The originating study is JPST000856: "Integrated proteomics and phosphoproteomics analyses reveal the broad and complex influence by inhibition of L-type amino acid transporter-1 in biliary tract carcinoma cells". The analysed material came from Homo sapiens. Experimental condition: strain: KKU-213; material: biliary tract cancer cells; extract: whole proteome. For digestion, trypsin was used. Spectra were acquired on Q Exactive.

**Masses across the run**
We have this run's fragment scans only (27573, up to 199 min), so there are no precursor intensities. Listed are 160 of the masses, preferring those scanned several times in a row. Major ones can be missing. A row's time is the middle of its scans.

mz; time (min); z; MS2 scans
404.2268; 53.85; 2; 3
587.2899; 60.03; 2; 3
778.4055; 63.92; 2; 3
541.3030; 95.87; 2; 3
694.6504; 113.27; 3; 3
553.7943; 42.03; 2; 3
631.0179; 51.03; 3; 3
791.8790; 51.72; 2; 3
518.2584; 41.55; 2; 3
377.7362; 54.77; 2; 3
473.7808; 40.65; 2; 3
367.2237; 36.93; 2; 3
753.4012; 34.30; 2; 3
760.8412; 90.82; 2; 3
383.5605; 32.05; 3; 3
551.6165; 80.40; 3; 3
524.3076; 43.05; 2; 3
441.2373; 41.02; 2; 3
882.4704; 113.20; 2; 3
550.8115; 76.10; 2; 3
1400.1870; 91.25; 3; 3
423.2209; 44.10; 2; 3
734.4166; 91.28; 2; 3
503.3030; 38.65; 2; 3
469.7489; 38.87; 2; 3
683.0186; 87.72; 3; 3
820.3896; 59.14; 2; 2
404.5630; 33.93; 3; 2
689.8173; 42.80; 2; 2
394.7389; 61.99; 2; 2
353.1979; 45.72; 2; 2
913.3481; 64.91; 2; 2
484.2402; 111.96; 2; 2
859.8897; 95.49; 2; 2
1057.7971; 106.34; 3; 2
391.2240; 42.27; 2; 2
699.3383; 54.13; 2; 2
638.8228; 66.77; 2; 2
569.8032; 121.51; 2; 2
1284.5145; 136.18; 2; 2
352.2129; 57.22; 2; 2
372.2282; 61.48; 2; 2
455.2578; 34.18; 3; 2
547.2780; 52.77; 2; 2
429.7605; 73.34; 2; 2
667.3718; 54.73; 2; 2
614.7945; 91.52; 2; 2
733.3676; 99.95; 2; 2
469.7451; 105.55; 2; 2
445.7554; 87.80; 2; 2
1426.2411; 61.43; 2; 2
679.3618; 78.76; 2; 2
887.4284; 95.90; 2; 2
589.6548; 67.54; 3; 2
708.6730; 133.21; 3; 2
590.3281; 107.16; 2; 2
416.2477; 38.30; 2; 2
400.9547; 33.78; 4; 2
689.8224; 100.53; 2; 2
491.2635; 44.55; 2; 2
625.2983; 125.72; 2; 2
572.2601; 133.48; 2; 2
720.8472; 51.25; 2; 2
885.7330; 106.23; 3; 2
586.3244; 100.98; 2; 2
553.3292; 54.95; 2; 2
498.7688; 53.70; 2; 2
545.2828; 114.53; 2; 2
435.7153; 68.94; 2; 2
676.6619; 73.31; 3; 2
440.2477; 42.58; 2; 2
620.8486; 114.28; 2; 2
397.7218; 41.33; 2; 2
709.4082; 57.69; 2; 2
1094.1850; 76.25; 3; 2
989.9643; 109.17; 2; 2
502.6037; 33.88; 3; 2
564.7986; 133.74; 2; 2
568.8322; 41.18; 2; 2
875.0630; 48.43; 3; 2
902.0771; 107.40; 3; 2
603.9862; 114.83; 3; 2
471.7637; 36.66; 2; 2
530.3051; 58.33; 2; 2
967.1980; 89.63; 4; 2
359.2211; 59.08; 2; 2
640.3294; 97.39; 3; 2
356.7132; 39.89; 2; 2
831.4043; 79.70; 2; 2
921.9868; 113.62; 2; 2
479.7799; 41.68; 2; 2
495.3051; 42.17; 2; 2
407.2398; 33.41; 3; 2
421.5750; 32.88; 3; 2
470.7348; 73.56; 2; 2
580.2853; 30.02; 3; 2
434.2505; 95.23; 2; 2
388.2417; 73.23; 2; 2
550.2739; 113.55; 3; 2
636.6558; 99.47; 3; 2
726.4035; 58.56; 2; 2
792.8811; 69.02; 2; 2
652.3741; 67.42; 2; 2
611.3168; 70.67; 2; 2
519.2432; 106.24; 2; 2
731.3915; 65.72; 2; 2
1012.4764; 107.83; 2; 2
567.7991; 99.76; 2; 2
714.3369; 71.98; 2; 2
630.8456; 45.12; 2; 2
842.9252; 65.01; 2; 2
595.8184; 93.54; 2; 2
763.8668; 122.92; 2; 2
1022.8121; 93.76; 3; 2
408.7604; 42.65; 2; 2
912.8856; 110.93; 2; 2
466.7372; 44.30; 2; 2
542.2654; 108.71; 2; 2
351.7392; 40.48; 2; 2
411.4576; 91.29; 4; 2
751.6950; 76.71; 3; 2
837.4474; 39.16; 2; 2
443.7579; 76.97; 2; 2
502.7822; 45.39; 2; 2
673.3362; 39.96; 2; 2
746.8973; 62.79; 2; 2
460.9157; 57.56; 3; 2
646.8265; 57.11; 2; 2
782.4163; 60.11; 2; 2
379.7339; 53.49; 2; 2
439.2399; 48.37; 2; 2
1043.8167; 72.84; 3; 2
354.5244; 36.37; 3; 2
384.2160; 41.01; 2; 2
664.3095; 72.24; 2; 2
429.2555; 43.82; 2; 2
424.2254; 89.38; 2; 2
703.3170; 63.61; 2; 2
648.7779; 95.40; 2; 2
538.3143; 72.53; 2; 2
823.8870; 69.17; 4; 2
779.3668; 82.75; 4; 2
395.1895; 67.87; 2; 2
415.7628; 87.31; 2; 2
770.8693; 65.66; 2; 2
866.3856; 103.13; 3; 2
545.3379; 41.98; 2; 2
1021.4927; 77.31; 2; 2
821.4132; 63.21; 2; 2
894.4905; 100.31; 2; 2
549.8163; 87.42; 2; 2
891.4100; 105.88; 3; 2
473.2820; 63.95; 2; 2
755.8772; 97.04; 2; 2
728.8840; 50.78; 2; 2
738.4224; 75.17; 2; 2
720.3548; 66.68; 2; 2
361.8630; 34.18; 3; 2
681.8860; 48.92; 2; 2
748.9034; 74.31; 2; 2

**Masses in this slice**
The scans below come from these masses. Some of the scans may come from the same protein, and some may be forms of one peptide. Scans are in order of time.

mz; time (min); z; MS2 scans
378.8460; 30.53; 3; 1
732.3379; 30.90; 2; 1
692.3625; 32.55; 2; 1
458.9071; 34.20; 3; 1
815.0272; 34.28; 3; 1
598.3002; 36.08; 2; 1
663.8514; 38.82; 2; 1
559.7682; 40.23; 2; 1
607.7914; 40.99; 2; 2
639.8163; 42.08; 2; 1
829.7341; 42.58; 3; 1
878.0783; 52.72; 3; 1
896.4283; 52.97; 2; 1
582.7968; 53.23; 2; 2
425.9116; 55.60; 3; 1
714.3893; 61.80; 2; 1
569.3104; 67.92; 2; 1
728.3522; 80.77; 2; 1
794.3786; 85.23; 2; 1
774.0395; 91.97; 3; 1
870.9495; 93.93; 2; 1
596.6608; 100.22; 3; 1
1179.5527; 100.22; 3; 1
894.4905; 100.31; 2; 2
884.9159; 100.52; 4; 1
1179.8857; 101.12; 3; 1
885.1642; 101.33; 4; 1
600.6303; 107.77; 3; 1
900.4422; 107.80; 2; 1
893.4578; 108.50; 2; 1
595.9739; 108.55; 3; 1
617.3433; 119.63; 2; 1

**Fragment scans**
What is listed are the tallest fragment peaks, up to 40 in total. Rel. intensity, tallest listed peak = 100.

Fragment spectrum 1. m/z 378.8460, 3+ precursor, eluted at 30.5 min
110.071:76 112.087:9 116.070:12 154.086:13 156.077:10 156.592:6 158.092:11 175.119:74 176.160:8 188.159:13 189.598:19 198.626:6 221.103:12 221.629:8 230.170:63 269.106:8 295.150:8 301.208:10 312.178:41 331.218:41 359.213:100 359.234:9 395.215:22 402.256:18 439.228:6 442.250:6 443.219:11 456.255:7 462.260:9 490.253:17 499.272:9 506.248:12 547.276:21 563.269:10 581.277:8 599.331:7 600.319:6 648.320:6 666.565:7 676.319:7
Proposed peptide: (tmt)-EMGEM(ox)HR
Posterior probability: 0.85
Alternative assignments: (tmt)-EM(ox)GEMHR 0.15
Annotated peaks (best match): 359.213 = b1; 110.071 = immonium H; 175.119 = y1; 230.170 = intact tag; 331.218 = a1; 312.178 = y2; 395.215 = y3-CH4SO; 547.276 = b3; 490.253 = b2; 158.092 = y1-NH3; 462.260 = a2; 112.087 = immonium R-NH3; 295.150 = y2-NH3; 581.277 = y5-CH4SO; 676.319 = b4; 156.592 = y2^2; 648.320 = a4

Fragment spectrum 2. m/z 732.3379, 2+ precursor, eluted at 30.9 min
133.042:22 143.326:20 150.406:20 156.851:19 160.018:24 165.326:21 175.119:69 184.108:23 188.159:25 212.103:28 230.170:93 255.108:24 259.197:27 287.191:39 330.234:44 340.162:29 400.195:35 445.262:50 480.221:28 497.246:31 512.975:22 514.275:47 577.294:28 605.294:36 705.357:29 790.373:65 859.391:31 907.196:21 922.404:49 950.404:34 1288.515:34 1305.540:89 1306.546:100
Proposed peptide: (tmt)-GASC(cam)QGC(cam)PNQR
Posterior probability: 0.99
Annotated peaks: 230.170 = intact tag; 175.119 = y1; 790.373 = b6; 445.262 = b3; 922.404 = a7; 514.275 = y4; 330.234 = a2; 287.191 = b1; 605.294 = b4; 400.195 = y3-NH3; 950.404 = b7; 859.391 = y7; 497.246 = y4-NH3; 340.162 = internal-PNQ; 577.294 = a4; 212.103 = internal-PN; 259.197 = a1; 184.108 = internal-PN-CO; 133.042 = immonium C(cam)

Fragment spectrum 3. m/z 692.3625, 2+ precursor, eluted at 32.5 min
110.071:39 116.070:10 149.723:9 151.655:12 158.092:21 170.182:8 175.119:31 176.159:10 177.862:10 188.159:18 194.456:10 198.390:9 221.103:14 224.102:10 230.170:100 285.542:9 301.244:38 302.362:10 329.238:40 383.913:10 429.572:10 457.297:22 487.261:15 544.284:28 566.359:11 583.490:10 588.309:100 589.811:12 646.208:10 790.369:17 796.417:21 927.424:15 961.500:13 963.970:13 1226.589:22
Proposed peptide: (tmt)-VQHSDTPSGAR
Posterior probability: 0.99
Annotated peaks: 230.170 = intact tag; 588.309 = y6; 329.238 = b1; 110.071 = immonium H; 301.244 = a1; 175.119 = y1; 457.297 = b2; 796.417 = b5; 158.092 = y1-NH3; 790.369 = y8; 927.424 = y9; 487.261 = y5; 566.359 = a3

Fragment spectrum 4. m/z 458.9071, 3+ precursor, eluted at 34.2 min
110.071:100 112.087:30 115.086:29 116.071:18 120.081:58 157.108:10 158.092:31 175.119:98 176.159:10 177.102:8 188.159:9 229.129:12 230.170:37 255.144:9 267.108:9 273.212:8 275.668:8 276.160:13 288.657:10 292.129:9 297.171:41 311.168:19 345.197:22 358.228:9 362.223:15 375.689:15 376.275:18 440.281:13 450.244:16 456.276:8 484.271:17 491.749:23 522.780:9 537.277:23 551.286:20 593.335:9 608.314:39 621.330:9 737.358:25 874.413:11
Proposed peptide: (tmt)-DRHEASGFAR
Posterior probability: 0.99
Annotated peaks: 110.071 = immonium H; 175.119 = y1; 120.081 = immonium F; 608.314 = y6; 230.170 = intact tag; 158.092 = y1-NH3; 112.087 = immonium R-NH3; 737.358 = y7; 537.277 = y5; 491.749 = b7^2; 345.197 = b1; 311.168 = b3-NH3^2; 484.271 = b2-NH3; 450.244 = y4; 375.689 = b4-NH3^2; 229.129 = y2-NH3; 874.413 = y8; 157.108 = y1-H2O; 267.108 = internal-HE; 292.129 = internal-SGF; 621.330 = b3-NH3

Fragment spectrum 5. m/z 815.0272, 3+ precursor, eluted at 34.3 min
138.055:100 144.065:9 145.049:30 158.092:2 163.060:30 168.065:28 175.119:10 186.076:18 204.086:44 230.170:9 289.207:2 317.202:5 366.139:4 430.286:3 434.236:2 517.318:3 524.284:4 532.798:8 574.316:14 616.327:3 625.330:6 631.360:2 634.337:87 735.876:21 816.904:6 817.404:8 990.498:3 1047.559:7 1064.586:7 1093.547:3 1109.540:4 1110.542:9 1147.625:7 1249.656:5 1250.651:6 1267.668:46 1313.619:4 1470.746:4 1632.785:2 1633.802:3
Proposed peptide: (tmt)-SLSN(HexNAc2Hex6)STAR
Posterior probability: 0.90
Annotated peaks: 138.055 = ox HexNAc fragment; 634.337 = Y1^2; 1267.668 = Y1; 204.086 = ox HexNAc; 168.065 = ox HexNAc-2H2O; 735.876 = Y2^2; 186.076 = ox HexNAc-H2O; 175.119 = y1; 144.065 = ox HexNAc fragment; 230.170 = intact tag; 817.404 = Y3^2 iso1; 532.798 = Y0^2; 1064.586 = Y0; 816.904 = Y3^2; 317.202 = b1; 1470.746 = Y2; 366.139 = ox HexHexNAc; 430.286 = b2; 1633.802 = Y3 iso1; 517.318 = b3; 289.207 = a1; 158.092 = y1-NH3; 1632.785 = Y3; 631.360 = b4; 434.236 = y4

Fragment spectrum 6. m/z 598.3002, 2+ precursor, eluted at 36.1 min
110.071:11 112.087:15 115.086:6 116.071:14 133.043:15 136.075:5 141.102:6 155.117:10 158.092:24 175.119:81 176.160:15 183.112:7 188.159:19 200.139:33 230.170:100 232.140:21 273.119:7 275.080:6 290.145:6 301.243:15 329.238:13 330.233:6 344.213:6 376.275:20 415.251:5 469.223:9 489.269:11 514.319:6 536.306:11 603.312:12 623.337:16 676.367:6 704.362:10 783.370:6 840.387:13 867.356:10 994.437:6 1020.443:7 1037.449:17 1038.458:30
Proposed peptide: (tmt)-VC(cam)NTTTDR
Posterior probability: 0.99
Annotated peaks: 230.170 = intact tag; 175.119 = y1; 158.092 = y1-NH3; 301.243 = a1; 112.087 = immonium R-NH3; 133.043 = immonium C(cam); 329.238 = b1; 603.312 = b3; 489.269 = b2; 704.362 = b4; 867.356 = y7; 273.119 = y2-NH3; 676.367 = a4; 290.145 = y2

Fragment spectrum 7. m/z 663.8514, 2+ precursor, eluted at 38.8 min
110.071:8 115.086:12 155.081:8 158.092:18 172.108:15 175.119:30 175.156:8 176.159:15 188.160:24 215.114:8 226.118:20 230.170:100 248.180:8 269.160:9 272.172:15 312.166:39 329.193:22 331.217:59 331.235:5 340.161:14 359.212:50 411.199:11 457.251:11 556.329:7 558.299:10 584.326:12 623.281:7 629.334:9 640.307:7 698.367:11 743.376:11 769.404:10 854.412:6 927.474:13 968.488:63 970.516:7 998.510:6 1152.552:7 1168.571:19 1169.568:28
Proposed peptide: (tmt)-ERPEEQGPR
Posterior probability: 0.75
Alternative assignments: (tmt)-EPREEQGPR 0.20
Annotated peaks (best match): 230.170 = intact tag; 968.488 = y8; 331.217 = a1; 359.212 = b1; 312.166 = y3-NH3; 175.119 = y1; 329.193 = y3; 158.092 = y1-NH3; 272.172 = y2; 457.251 = y4; 155.081 = internal-GP; 970.516 = a6; 998.510 = b6

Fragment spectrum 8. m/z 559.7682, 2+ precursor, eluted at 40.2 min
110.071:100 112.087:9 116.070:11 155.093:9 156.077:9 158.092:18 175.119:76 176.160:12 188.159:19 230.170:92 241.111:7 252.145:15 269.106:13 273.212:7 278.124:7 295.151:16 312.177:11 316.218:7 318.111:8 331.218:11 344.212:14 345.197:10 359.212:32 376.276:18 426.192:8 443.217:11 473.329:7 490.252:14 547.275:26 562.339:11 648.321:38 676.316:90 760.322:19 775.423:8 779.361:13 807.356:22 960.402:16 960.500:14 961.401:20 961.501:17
Against scan 1, this peptide measures about 15.99 Da lighter. Recurring here: scan 1's b1, b2, b3, b4, y1 and y2.
Proposed peptide: (tmt)-EMGEMHR
Posterior probability: 0.99
Annotated peaks: 110.071 = immonium H; 230.170 = intact tag; 676.316 = b4; 175.119 = y1; 648.321 = a4; 359.212 = b1; 547.275 = b3; 807.356 = b5; 760.322 = y6; 158.092 = y1-NH3; 295.151 = y2-NH3; 490.252 = b2; 269.106 = internal-MH; 779.361 = a5; 443.217 = y3; 331.218 = a1; 312.177 = y2; 112.087 = immonium R-NH3; 426.192 = y3-NH3; 318.111 = internal-MGE; 241.111 = internal-MH-CO

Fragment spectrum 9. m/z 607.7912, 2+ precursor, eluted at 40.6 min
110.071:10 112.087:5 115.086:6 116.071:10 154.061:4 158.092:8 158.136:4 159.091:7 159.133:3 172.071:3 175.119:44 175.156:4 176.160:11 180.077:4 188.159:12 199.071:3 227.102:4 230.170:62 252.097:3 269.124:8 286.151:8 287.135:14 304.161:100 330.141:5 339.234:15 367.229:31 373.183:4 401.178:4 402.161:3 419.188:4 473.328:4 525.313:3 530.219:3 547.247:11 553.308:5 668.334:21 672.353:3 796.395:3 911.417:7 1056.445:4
Proposed peptide: (tmt)-HWDQN(deam)ER
Posterior probability: 0.99
Annotated peaks: 304.161 = y2; 230.170 = intact tag; 175.119 = y1; 367.229 = b1; 668.334 = b3; 339.234 = a1; 287.135 = y2-NH3; 547.247 = y4; 110.071 = immonium H; 158.092 = y1-NH3; 286.151 = y2-H2O; 159.091 = immonium W; 911.417 = b5; 112.087 = immonium R-NH3; 553.308 = b2; 419.188 = y3; 401.178 = y3-H2O; 530.219 = y4-NH3; 402.161 = y3-NH3; 796.395 = b4; 525.313 = a2

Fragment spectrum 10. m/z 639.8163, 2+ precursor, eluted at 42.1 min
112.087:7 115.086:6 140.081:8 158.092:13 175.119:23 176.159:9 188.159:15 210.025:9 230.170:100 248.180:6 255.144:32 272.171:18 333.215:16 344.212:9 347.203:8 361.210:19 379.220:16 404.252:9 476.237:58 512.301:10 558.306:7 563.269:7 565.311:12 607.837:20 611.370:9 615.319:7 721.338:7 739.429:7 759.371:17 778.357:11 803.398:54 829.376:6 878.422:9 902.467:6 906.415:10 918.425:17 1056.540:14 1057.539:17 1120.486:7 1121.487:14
Proposed peptide: (tmt)-MN(deam)STGGQTPR
Posterior probability: 0.99
Annotated peaks: 230.170 = intact tag; 476.237 = b2; 803.398 = y8; 255.144 = y2-NH3; 175.119 = y1; 361.210 = b1; 272.171 = y2; 918.425 = y9; 333.215 = a1; 158.092 = y1-NH3; 778.357 = b6; 906.415 = b7; 878.422 = a7; 721.338 = b5; 615.319 = y6; 563.269 = b3; 112.087 = immonium R-NH3

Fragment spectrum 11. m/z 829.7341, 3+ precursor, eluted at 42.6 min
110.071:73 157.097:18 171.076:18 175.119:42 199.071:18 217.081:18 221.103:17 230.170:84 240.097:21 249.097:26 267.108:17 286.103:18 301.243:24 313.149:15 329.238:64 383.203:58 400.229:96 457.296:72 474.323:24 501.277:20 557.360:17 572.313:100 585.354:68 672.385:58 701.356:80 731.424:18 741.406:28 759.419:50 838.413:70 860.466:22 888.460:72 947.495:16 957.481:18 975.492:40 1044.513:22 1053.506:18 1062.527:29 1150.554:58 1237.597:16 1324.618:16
Proposed peptide: (tmt)-VQQSSESSTSSPSQHEATPGAR
Posterior probability: 0.99
Annotated peaks: 572.313 = y6; 400.229 = y4; 230.170 = intact tag; 701.356 = y7; 110.071 = immonium H; 457.296 = b2; 888.460 = b6; 838.413 = y8; 585.354 = b3; 329.238 = b1; 383.203 = y4-NH3; 1150.554 = y11; 672.385 = b4; 759.419 = b5; 175.119 = y1; 975.492 = b7; 1062.527 = b8; 741.406 = b5-H2O; 249.097 = internal-HE-H2O; 301.243 = a1; 1044.513 = b8-H2O; 860.466 = a6; 501.277 = y5; 217.081 = internal-SE; 1053.506 = y10; 731.424 = a5; 199.071 = internal-SE-H2O; 957.481 = b7-H2O; 557.360 = a3; 267.108 = internal-HE; 1237.597 = y12; 1324.618 = y13; 947.495 = a7; 313.149 = internal-PSQ

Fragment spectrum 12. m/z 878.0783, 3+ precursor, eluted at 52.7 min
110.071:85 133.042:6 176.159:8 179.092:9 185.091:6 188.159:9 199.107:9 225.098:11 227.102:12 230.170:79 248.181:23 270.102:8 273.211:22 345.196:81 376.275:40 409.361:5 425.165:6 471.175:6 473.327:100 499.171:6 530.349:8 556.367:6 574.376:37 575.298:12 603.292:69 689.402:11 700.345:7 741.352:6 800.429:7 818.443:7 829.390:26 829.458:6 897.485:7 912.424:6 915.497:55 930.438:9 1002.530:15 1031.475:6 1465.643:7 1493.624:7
Proposed peptide: (tmt)-N(deam)GSNPETTTSGGC(cam)HSPEDTPK(tmt)
Posterior probability: 0.98
Annotated peaks: 473.327 = y2; 110.071 = immonium H; 345.196 = b1; 230.170 = intact tag; 603.292 = b4; 915.497 = y6; 376.275 = y1; 574.376 = y3; 829.390 = b6; 1002.530 = y7; 227.102 = internal-PE; 575.298 = a4; 225.098 = internal-HS; 689.402 = y4; 930.438 = b7; 199.107 = internal-TP; 897.485 = y6-H2O; 818.443 = y5; 1465.643 = a13; 700.345 = b5; 800.429 = y5-H2O; 1493.624 = b13; 133.042 = immonium C(cam); 912.424 = b7-H2O; 1031.475 = b8; 185.091 = internal-SP; 556.367 = y3-H2O

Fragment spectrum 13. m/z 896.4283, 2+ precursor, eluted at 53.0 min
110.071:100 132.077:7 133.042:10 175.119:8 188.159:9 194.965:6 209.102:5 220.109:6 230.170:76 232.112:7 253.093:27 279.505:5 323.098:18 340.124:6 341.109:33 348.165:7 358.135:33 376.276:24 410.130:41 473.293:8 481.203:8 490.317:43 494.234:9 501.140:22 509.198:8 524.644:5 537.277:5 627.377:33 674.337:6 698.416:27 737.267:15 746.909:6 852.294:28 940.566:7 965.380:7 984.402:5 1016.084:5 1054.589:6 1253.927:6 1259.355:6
Proposed peptide: not identified

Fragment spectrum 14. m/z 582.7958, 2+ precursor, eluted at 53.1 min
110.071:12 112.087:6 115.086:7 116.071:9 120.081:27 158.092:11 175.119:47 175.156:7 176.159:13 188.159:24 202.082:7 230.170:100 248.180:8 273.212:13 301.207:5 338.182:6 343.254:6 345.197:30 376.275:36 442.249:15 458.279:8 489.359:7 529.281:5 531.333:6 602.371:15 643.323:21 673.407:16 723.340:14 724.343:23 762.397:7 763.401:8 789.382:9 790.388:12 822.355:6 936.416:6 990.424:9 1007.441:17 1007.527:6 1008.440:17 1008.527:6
Proposed peptide: (tmt)-PDSNFAER
Posterior probability: 0.99
Annotated peaks: 230.170 = intact tag; 175.119 = y1; 120.081 = immonium F; 643.323 = b4; 442.249 = b2; 723.340 = y6; 790.388 = b5; 158.092 = y1-NH3; 762.397 = a5; 112.087 = immonium R-NH3; 529.281 = b3

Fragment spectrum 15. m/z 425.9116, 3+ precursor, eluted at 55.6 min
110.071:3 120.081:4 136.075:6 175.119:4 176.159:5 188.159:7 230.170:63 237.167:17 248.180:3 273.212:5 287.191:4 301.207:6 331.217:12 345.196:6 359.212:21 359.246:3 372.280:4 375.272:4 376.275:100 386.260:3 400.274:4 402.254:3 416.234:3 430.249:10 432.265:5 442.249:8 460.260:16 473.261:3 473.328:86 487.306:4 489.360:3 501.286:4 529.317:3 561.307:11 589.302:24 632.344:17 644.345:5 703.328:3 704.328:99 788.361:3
Proposed peptide: (tmt)-ETEDVPK(tmt)
Posterior probability: 0.99
Annotated peaks: 376.275 = y1; 704.328 = b4; 473.328 = y2; 230.170 = intact tag; 589.302 = b3; 359.212 = b1; 237.167 = y2^2; 460.260 = b2; 331.217 = a1; 561.307 = a3; 442.249 = b2-H2O; 432.265 = a2; 359.246 = y1-NH3

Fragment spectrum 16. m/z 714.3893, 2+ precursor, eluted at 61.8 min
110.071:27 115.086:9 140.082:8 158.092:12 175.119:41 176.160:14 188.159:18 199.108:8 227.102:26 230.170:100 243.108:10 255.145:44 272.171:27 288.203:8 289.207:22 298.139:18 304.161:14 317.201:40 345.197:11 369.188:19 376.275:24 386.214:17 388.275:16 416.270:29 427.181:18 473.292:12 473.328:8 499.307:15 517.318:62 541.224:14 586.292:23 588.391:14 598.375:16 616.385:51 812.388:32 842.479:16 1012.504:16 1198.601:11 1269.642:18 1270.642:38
Proposed peptide: (tmt)-SVTVPEAENPR
Posterior probability: 0.99
Annotated peaks: 230.170 = intact tag; 517.318 = b3; 616.385 = b4; 255.145 = y2-NH3; 175.119 = y1; 317.201 = b1; 812.388 = y7; 416.270 = b2; 272.171 = y2; 227.102 = internal-PE; 586.292 = y5; 289.207 = a1; 369.188 = y3-NH3; 298.139 = internal-PEA; 427.181 = internal-PEAE; 386.214 = y3; 598.375 = b4-H2O; 1012.504 = y9; 842.479 = b6; 388.275 = a2; 499.307 = b3-H2O; 588.391 = a4; 541.224 = internal-PEAEN; 158.092 = y1-NH3; 199.108 = internal-PE-CO

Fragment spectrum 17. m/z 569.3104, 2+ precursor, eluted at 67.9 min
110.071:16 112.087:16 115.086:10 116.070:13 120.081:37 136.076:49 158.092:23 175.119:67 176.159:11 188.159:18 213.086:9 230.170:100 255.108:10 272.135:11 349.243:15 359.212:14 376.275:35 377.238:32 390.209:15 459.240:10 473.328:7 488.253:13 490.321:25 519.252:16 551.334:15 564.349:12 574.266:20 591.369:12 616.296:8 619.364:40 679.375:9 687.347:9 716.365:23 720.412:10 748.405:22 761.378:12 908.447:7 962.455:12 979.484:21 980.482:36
Proposed peptide: (tmt)-FLEETNR
Posterior probability: 0.99
Annotated peaks: 230.170 = intact tag; 175.119 = y1; 619.364 = b3; 120.081 = immonium F; 377.238 = b1; 490.321 = b2; 158.092 = y1-NH3; 748.405 = b4; 112.087 = immonium R-NH3; 519.252 = y4; 349.243 = a1; 390.209 = y3; 761.378 = y6; 591.369 = a3; 272.135 = y2-NH3; 720.412 = a4

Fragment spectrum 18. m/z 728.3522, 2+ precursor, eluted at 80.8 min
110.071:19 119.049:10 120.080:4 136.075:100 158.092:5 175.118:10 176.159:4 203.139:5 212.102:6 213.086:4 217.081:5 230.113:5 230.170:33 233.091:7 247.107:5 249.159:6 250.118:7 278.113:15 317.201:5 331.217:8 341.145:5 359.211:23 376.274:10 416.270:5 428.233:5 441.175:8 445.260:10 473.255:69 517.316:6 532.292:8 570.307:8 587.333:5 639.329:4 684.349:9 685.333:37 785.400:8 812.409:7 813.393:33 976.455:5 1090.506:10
Proposed peptide: (tmt)-ENPN(deam)QYNYIA
Posterior probability: 0.95
Annotated peaks: 136.075 = immonium Y; 473.255 = b2; 685.333 = b4; 813.393 = b5; 230.170 = intact tag; 359.211 = b1; 278.113 = internal-YN; 445.260 = a2; 1090.506 = b7; 331.217 = a1; 570.307 = b3; 441.175 = internal-YNY; 785.400 = a5; 250.118 = internal-YN-CO; 212.102 = internal-NP; 203.139 = y2; 341.145 = internal-PN(deam)Q; 976.455 = b6; 213.086 = internal-PN(deam)

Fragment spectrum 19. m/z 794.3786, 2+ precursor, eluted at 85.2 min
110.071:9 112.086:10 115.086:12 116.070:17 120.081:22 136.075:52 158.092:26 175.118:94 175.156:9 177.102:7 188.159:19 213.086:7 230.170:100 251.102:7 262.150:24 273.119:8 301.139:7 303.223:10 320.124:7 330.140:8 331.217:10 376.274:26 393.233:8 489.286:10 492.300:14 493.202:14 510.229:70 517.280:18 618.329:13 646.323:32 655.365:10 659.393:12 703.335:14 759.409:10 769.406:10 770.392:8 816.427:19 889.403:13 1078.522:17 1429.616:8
Proposed peptide: (tmt)-TGEELGFDYGDR
Posterior probability: 0.99
Annotated peaks: 230.170 = intact tag; 175.118 = y1; 510.229 = y4; 136.075 = immonium Y; 646.323 = b4; 158.092 = y1-NH3; 120.081 = immonium F; 816.427 = b6; 517.280 = b3; 1078.522 = b8; 493.202 = y4-NH3; 618.329 = a4; 489.286 = a3; 112.086 = immonium R-NH3; 331.217 = b1; 759.409 = b5; 303.223 = a1; 330.140 = y3-NH3; 273.119 = y2-NH3; 320.124 = internal-GFD

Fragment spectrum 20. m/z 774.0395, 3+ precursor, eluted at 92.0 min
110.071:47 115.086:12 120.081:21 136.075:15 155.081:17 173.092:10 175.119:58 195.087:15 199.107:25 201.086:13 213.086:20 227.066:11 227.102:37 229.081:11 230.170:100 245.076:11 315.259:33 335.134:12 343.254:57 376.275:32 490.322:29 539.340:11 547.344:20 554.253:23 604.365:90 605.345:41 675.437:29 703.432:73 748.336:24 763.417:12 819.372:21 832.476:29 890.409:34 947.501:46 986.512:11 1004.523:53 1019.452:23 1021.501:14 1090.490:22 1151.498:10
Proposed peptide: (tmt)-IFGGVEDGPEAEAAGHTYDR
Posterior probability: 0.99
Annotated peaks: 230.170 = intact tag; 604.365 = b4; 703.432 = b5; 175.119 = y1; 343.254 = b1; 1004.523 = b8; 110.071 = immonium H; 947.501 = b7; 227.102 = internal-PE; 890.409 = y8; 315.259 = a1; 490.322 = b2; 675.437 = a5; 832.476 = b6; 199.107 = internal-PE-CO; 748.336 = y6; 1019.452 = y9; 554.253 = y4; 1090.490 = y10; 819.372 = y7; 120.081 = immonium F; 547.344 = b3; 155.081 = internal-GP; 136.075 = immonium Y; 195.087 = internal-GH; 201.086 = internal-EA; 227.066 = internal-ED-H2O; 245.076 = internal-ED; 986.512 = b8-H2O; 173.092 = internal-EA-CO

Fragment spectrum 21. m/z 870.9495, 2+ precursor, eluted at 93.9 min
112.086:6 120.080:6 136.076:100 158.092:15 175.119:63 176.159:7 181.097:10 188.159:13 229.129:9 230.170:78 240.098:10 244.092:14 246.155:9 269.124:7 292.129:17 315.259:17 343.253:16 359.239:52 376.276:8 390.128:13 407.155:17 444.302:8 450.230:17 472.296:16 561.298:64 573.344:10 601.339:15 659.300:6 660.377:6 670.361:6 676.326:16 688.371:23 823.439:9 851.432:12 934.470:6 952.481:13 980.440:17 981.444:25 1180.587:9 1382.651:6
Proposed peptide: (tmt)-LEESYTLN(deam)SDLAR
Posterior probability: 0.99
Annotated peaks: 136.076 = immonium Y; 230.170 = intact tag; 561.298 = y5; 175.119 = y1; 359.239 = y3; 688.371 = b4; 315.259 = a1; 343.253 = b1; 676.326 = y6; 472.296 = b2; 601.339 = b3; 158.092 = y1-NH3; 952.481 = b6; 851.432 = b5; 573.344 = a3; 823.439 = a5; 1180.587 = b8; 229.129 = y2-NH3; 246.155 = y2; 444.302 = a2; 934.470 = b6-H2O; 670.361 = b4-H2O; 1382.651 = b10; 660.377 = a4; 659.300 = y6-NH3; 112.086 = immonium R-NH3

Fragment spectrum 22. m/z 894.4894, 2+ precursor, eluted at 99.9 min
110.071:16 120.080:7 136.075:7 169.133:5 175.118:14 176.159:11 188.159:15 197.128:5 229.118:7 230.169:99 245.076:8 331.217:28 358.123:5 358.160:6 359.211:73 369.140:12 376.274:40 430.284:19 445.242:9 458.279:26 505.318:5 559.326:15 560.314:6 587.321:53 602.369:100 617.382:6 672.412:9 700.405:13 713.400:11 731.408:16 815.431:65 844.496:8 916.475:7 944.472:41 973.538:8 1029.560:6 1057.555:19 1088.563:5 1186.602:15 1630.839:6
Proposed peptide: (tmt)-EVELN(deam)ELEPEK(tmt)
Posterior probability: 0.99
Annotated peaks: 602.369 = y3; 230.169 = intact tag; 359.211 = b1; 815.431 = b5; 587.321 = b3; 944.472 = b6; 376.274 = y1; 331.217 = a1; 458.279 = b2; 430.284 = a2; 1057.555 = b7; 731.408 = y4; 1186.602 = b8; 559.326 = a3; 700.405 = b4; 713.400 = y4-H2O; 672.412 = a4; 844.496 = y5; 973.538 = y6; 245.076 = internal-N(deam)E; 229.118 = internal-VE; 916.475 = a6; 358.160 = internal-ELN(deam); 1029.560 = a7; 505.318 = y2; 1088.563 = y7

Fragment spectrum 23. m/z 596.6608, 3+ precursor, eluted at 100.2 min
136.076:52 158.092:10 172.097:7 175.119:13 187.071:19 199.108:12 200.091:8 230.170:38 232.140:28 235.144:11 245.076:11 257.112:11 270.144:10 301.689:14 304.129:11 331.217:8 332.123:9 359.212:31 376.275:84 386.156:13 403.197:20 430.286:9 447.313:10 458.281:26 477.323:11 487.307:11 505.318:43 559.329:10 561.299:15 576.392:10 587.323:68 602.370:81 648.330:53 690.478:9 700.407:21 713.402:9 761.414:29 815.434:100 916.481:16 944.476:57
The same neutral mass as scan 22, in a different charge state and at about the same time. Shared peaks include scan 22's b2, b3, b4, b5, b6, y1, y2 and y3.
Proposed peptide: (tmt)-EVELN(deam)ELEPEK(tmt)
Posterior probability: 0.99
Annotated peaks: 815.434 = b5; 376.275 = y1; 602.370 = y3; 587.323 = b3; 944.476 = b6; 505.318 = y2; 230.170 = intact tag; 359.212 = b1; 458.281 = b2; 700.407 = b4; 916.481 = a6; 301.689 = y3^2; 487.307 = y2-H2O; 245.076 = internal-N(deam)E; 559.329 = a3; 430.286 = a2; 713.402 = y4-H2O; 331.217 = a1

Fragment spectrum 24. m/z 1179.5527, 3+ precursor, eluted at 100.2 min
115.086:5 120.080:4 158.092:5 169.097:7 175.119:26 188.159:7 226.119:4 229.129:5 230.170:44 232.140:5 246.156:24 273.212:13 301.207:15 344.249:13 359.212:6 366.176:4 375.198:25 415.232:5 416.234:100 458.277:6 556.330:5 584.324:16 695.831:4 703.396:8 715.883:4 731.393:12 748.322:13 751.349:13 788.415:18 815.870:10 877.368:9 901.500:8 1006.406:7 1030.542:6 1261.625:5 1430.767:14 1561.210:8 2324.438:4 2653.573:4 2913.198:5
Proposed peptide: (tmt)-ADPAFGLESSGIAGTTSDEPERIEESGNDEAR
Posterior probability: 0.99
Annotated peaks: 416.234 = b2; 230.170 = intact tag; 175.119 = y1; 375.198 = y3; 246.156 = y2; 788.415 = b6; 584.324 = b4; 301.207 = b1; 751.349 = y13^2; 273.212 = a1; 748.322 = y7; 731.393 = b5; 815.870 = y14^2; 877.368 = y8; 703.396 = a5; 901.500 = b7; 1561.210 = y30^2; 1006.406 = y9; 169.097 = internal-PA; 1030.542 = b8; 229.129 = y2-NH3; 556.330 = a4; 1261.625 = b11; 158.092 = y1-NH3; 120.080 = immonium F

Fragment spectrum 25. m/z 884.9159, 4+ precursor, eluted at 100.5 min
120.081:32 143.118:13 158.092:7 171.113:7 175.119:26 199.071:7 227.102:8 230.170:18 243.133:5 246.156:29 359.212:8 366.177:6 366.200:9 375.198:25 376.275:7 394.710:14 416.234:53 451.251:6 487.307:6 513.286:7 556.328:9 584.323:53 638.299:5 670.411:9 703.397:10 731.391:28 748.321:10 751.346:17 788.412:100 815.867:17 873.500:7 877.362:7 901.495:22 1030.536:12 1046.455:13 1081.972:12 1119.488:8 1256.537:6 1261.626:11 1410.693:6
The same neutral mass as scan 24, at another charge and at about the same time. The peaks in common include that scan's b11, y1, y2, y3, y7, y8, y13^2 and y14^2.
Proposed peptide: (tmt)-ADPAFGLESSGIAGTTSDEPERIEESGNDEAR
Posterior probability: 0.99
Annotated peaks: 788.412 = b6; 584.323 = b4; 416.234 = b2; 120.081 = immonium F; 246.156 = y2; 731.391 = b5; 175.119 = y1; 375.198 = y3; 901.495 = b7; 230.170 = intact tag; 751.346 = y13^2; 815.867 = y14^2; 1046.455 = y19^2; 143.118 = internal-GL-CO; 1081.972 = y20^2; 1030.536 = b8; 1261.626 = b11; 748.321 = y7; 703.397 = a5; 556.328 = a4; 1119.488 = y10; 227.102 = internal-EP; 171.113 = internal-GL; 158.092 = y1-NH3; 513.286 = b3; 877.362 = y8; 873.500 = a7; 638.299 = y11^2; 243.133 = internal-LE

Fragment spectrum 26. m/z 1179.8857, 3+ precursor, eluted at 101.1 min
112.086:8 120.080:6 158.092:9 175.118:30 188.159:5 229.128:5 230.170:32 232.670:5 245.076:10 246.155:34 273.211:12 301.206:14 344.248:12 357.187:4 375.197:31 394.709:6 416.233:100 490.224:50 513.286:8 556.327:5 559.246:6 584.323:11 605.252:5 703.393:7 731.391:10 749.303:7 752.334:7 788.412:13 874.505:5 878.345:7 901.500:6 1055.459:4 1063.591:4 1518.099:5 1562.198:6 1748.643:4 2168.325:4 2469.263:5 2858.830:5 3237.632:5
Compared with scan 24, this peptide measures about 1.00 Da heavier. Recurring here: that scan's b2, b4, b5, b6, b7, y1, y2 and y3.
Proposed peptide: (tmt)-ADPAFGLESSGIAGTTSDEPERIEESGN(deam)DEAR
Posterior probability: 0.90
Annotated peaks: 416.233 = b2; 490.224 = y4; 246.155 = y2; 230.170 = intact tag; 375.197 = y3; 175.118 = y1; 301.206 = b1; 788.412 = b6; 273.211 = a1; 584.323 = b4; 245.076 = internal-DE; 731.391 = b5; 158.092 = y1-NH3; 112.086 = immonium R-NH3; 513.286 = b3; 749.303 = y7; 703.393 = a5; 878.345 = y8; 901.500 = b7; 120.080 = immonium F; 605.252 = y5; 556.327 = a4; 229.128 = y2-NH3; 357.187 = y3-H2O

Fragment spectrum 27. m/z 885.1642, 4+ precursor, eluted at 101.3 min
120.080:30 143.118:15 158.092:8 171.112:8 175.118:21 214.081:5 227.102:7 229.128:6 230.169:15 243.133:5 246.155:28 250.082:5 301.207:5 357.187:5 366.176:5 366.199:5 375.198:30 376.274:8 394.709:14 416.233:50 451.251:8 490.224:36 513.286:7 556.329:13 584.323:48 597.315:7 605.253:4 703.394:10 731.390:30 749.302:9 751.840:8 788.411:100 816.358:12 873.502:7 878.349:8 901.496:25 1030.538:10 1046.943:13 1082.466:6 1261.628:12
The same neutral mass as scan 26, in a different charge state and at about the same time. Recurring here: that scan's b7, y1, y2, y3, y4, y5, y7 and y8.
Proposed peptide: (tmt)-ADPAFGLESSGIAGTTSDEPERIEESGN(deam)DEAR
Posterior probability: 0.99
Annotated peaks: 788.411 = b6; 416.233 = b2; 584.323 = b4; 490.224 = y4; 731.390 = b5; 375.198 = y3; 120.080 = immonium F; 246.155 = y2; 901.496 = b7; 175.118 = y1; 230.169 = intact tag; 143.118 = internal-GL-CO; 556.329 = a4; 1046.943 = y19^2; 1261.628 = b11; 816.358 = y14^2; 1030.538 = b8; 703.394 = a5; 749.302 = y7; 171.112 = internal-GL; 751.840 = y13^2; 158.092 = y1-NH3; 878.349 = y8; 513.286 = b3; 873.502 = a7; 227.102 = internal-EP; 1082.466 = y20^2; 229.128 = y2-NH3; 301.207 = b1; 357.187 = y3-H2O; 243.133 = internal-LE; 605.253 = y5

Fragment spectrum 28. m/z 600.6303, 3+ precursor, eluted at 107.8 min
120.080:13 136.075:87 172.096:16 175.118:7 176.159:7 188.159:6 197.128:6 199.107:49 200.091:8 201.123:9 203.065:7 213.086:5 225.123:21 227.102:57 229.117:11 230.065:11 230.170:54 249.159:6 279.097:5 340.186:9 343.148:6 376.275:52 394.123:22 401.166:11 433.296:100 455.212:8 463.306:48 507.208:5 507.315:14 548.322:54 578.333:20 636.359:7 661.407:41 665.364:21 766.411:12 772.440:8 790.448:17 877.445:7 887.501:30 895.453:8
Proposed peptide: (ac)-SLYDDLGVETSDSK(tmt)
Posterior probability: 0.90
Annotated peaks: 136.075 = immonium Y; 230.170 = intact tag; 376.275 = y1; 463.306 = y2; 394.123 = internal-YDD; 225.123 = b2-H2O; 665.364 = y4; 578.333 = y3; 766.411 = y5; 401.166 = internal-DDLG; 895.453 = y6; 877.445 = y6-H2O; 507.208 = internal-LYDD

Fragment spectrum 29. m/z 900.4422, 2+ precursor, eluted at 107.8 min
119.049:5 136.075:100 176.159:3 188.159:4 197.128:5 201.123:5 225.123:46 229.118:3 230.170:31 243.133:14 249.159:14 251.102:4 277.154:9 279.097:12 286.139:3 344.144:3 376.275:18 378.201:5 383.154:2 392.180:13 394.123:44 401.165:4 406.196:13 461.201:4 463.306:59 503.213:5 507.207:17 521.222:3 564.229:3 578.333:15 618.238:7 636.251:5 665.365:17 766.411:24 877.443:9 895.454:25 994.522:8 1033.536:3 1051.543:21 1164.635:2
Same neutral mass as scan 28, at another charge and at about the same time. The peaks in common include that scan's y1, y2, y3, y4, y5 and y6.
Proposed peptide: (ac)-SLYDDLGVETSDSK(tmt)
Posterior probability: 0.99
Annotated peaks: 136.075 = immonium Y; 463.306 = y2; 225.123 = b2-H2O; 394.123 = internal-YDD; 230.170 = intact tag; 895.454 = y6; 766.411 = y5; 1051.543 = y8; 376.275 = y1; 507.207 = internal-LYDD; 665.365 = y4; 578.333 = y3; 243.133 = b2; 249.159 = internal-LY-CO; 406.196 = b3; 392.180 = internal-LYD; 279.097 = internal-YD; 277.154 = internal-LY; 877.443 = y6-H2O; 994.522 = y7; 618.238 = b5-H2O; 378.201 = a3; 201.123 = internal-DL-CO; 503.213 = b4-H2O; 636.251 = b5; 251.102 = internal-YD-CO; 401.165 = internal-DDLG; 229.118 = internal-DL; 286.139 = internal-DLG; 1033.536 = y8-H2O; 521.222 = b4; 344.144 = internal-DDL; 1164.635 = y9

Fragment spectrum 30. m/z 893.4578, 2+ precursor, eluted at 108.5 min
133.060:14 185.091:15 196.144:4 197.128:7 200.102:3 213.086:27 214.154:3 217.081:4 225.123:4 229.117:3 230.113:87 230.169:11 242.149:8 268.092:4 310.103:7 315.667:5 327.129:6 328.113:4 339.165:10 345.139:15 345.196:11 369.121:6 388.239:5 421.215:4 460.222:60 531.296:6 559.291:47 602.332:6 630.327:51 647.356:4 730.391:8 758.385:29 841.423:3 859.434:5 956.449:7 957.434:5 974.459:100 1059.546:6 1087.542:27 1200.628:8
Proposed peptide: (tmt)-DDVAQTDLLQIDPN
Posterior probability: 0.99
Annotated peaks: 974.459 = b7; 230.113 = y2; 460.222 = b2; 630.327 = b4; 559.291 = b3; 758.385 = b5; 213.086 = y2-NH3; 1087.542 = b8; 345.139 = y3; 133.060 = y1; 230.169 = intact tag; 345.196 = b1; 242.149 = internal-LQ; 730.391 = a5; 1200.628 = b9; 956.449 = b7-H2O; 1059.546 = a8; 327.129 = y3-H2O; 531.296 = a3; 602.332 = a4; 957.434 = b7-NH3; 859.434 = b6; 217.081 = internal-TD; 328.113 = y3-NH3; 229.117 = internal-DL; 841.423 = b6-H2O; 214.154 = internal-LQ-CO; 200.102 = internal-AQ

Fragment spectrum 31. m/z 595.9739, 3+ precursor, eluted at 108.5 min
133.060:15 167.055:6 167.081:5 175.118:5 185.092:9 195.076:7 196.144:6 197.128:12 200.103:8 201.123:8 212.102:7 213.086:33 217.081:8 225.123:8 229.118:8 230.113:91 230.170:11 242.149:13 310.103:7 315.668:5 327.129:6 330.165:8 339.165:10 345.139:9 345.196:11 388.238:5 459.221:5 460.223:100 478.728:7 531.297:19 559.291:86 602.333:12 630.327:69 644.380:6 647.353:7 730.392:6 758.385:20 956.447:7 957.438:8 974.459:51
Same neutral mass as scan 30, in a different charge state and at about the same time. The peaks in common include scan 30's b2, b3, b4, b5, b7, y1, y2 and y3.
Proposed peptide: (tmt)-DDVAQTDLLQIDPN
Posterior probability: 0.99
Annotated peaks: 460.223 = b2; 230.113 = y2; 559.291 = b3; 630.327 = b4; 974.459 = b7; 213.086 = y2-NH3; 758.385 = b5; 531.297 = a3; 133.060 = y1; 242.149 = internal-LQ; 602.333 = a4; 345.196 = b1; 230.170 = intact tag; 345.139 = y3; 330.165 = internal-TDL; 217.081 = internal-TD; 201.123 = internal-DL-CO; 229.118 = internal-DL; 957.438 = b7-NH3; 200.103 = internal-AQ; 212.102 = y2-H2O; 956.447 = b7-H2O; 327.129 = y3-H2O; 730.392 = a5

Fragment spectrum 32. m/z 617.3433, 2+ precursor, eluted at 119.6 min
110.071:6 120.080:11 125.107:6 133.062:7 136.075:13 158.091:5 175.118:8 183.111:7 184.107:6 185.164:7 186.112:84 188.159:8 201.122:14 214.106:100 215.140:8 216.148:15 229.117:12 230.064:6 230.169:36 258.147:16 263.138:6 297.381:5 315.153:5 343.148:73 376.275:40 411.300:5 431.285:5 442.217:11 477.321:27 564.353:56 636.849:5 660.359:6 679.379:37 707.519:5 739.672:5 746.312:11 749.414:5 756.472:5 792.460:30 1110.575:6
Proposed peptide: no reliable match

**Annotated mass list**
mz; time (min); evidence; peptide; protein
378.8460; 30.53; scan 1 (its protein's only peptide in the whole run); (tmt)-EMGEM(ox)HR (site uncertain); EPCAM (rests on one peptide)
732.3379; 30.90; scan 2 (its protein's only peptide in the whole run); (tmt)-GASC(cam)QGC(cam)PNQR; NUBP1 (rests on one peptide)
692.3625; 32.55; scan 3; (tmt)-VQHSDTPSGAR; ANO1
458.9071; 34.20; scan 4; (tmt)-DRHEASGFAR; RBM17
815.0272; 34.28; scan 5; (tmt)-SLSN(HexNAc2Hex6)STAR; SERPINH1
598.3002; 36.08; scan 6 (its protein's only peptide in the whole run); (tmt)-VC(cam)NTTTDR; ITPR2 (rests on one peptide)
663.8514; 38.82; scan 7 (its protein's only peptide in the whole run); (tmt)-ERPEEQGPR (uncertain); RYR2, if the peptide is right (rests on one peptide)
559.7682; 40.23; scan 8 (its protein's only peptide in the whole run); (tmt)-EMGEMHR; EPCAM (rests on one peptide)
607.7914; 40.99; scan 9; (tmt)-HWDQN(deam)ER; SLC3A2
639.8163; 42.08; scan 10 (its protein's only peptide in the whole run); (tmt)-MN(deam)STGGQTPR; IWS1 (rests on one peptide)
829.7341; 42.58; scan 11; (tmt)-VQQSSESSTSSPSQHEATPGAR; ZC3H11A (or a close relative)
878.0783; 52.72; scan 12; (tmt)-N(deam)GSNPETTTSGGC(cam)HSPEDTPK(tmt); GOLGA2
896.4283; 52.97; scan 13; unknown; -
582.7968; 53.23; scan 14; (tmt)-PDSNFAER; HACL1
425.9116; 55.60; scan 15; (tmt)-ETEDVPK(tmt); RNMT
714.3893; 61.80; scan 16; (tmt)-SVTVPEAENPR; ZC3H11A (or a close relative)
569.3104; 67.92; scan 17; (tmt)-FLEETNR; CUL4B
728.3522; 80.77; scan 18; (tmt)-ENPN(deam)QYNYIA; CUL4B
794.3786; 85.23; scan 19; (tmt)-TGEELGFDYGDR; EHMT2
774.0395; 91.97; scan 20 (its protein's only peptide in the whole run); (tmt)-IFGGVEDGPEAEAAGHTYDR; RRAD (rests on one peptide)
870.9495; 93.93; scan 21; (tmt)-LEESYTLN(deam)SDLAR; SERPINB1
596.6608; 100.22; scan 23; (tmt)-EVELN(deam)ELEPEK(tmt); SLC3A2
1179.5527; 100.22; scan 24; (tmt)-ADPAFGLESSGIAGTTSDEPERIEESGNDEAR; SMARCC2
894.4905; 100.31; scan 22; (tmt)-EVELN(deam)ELEPEK(tmt); SLC3A2
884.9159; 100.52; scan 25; (tmt)-ADPAFGLESSGIAGTTSDEPERIEESGNDEAR; SMARCC2
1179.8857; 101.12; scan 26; (tmt)-ADPAFGLESSGIAGTTSDEPERIEESGN(deam)DEAR; SMARCC2
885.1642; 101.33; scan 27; (tmt)-ADPAFGLESSGIAGTTSDEPERIEESGN(deam)DEAR; SMARCC2
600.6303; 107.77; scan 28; (ac)-SLYDDLGVETSDSK(tmt); RBM17
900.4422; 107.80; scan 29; (ac)-SLYDDLGVETSDSK(tmt); RBM17
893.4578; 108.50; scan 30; (tmt)-DDVAQTDLLQIDPN; SLC3A2
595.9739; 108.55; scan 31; (tmt)-DDVAQTDLLQIDPN; SLC3A2
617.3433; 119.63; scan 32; unknown; -

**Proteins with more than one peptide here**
- Scans 4, 28 and 29: 2 peptides of Splicing factor 45 (RBM17, Q96I25). These scans cover residues 2-15 and 140-149 of its 401 residues.
- Scans 9, 22, 23, 30 and 31: 3 peptides of Amino acid transporter heavy chain SLC3A2 (SLC3A2, P08195). These scans cover residues 112-122, 270-283 and 556-562 of its 630 residues.
- Scans 11 and 16: 2 peptides of Zinc finger CCCH domain-containing protein 11A (ZC3H11A, O75152). These scans cover residues 485-506 and 713-723 of its 810 residues. Each could also come from a close relative.
- Scans 17 and 18: 2 peptides of Cullin-4B (CUL4B, Q13620). These scans cover residues 389-395 and 904-913 of its 913 residues.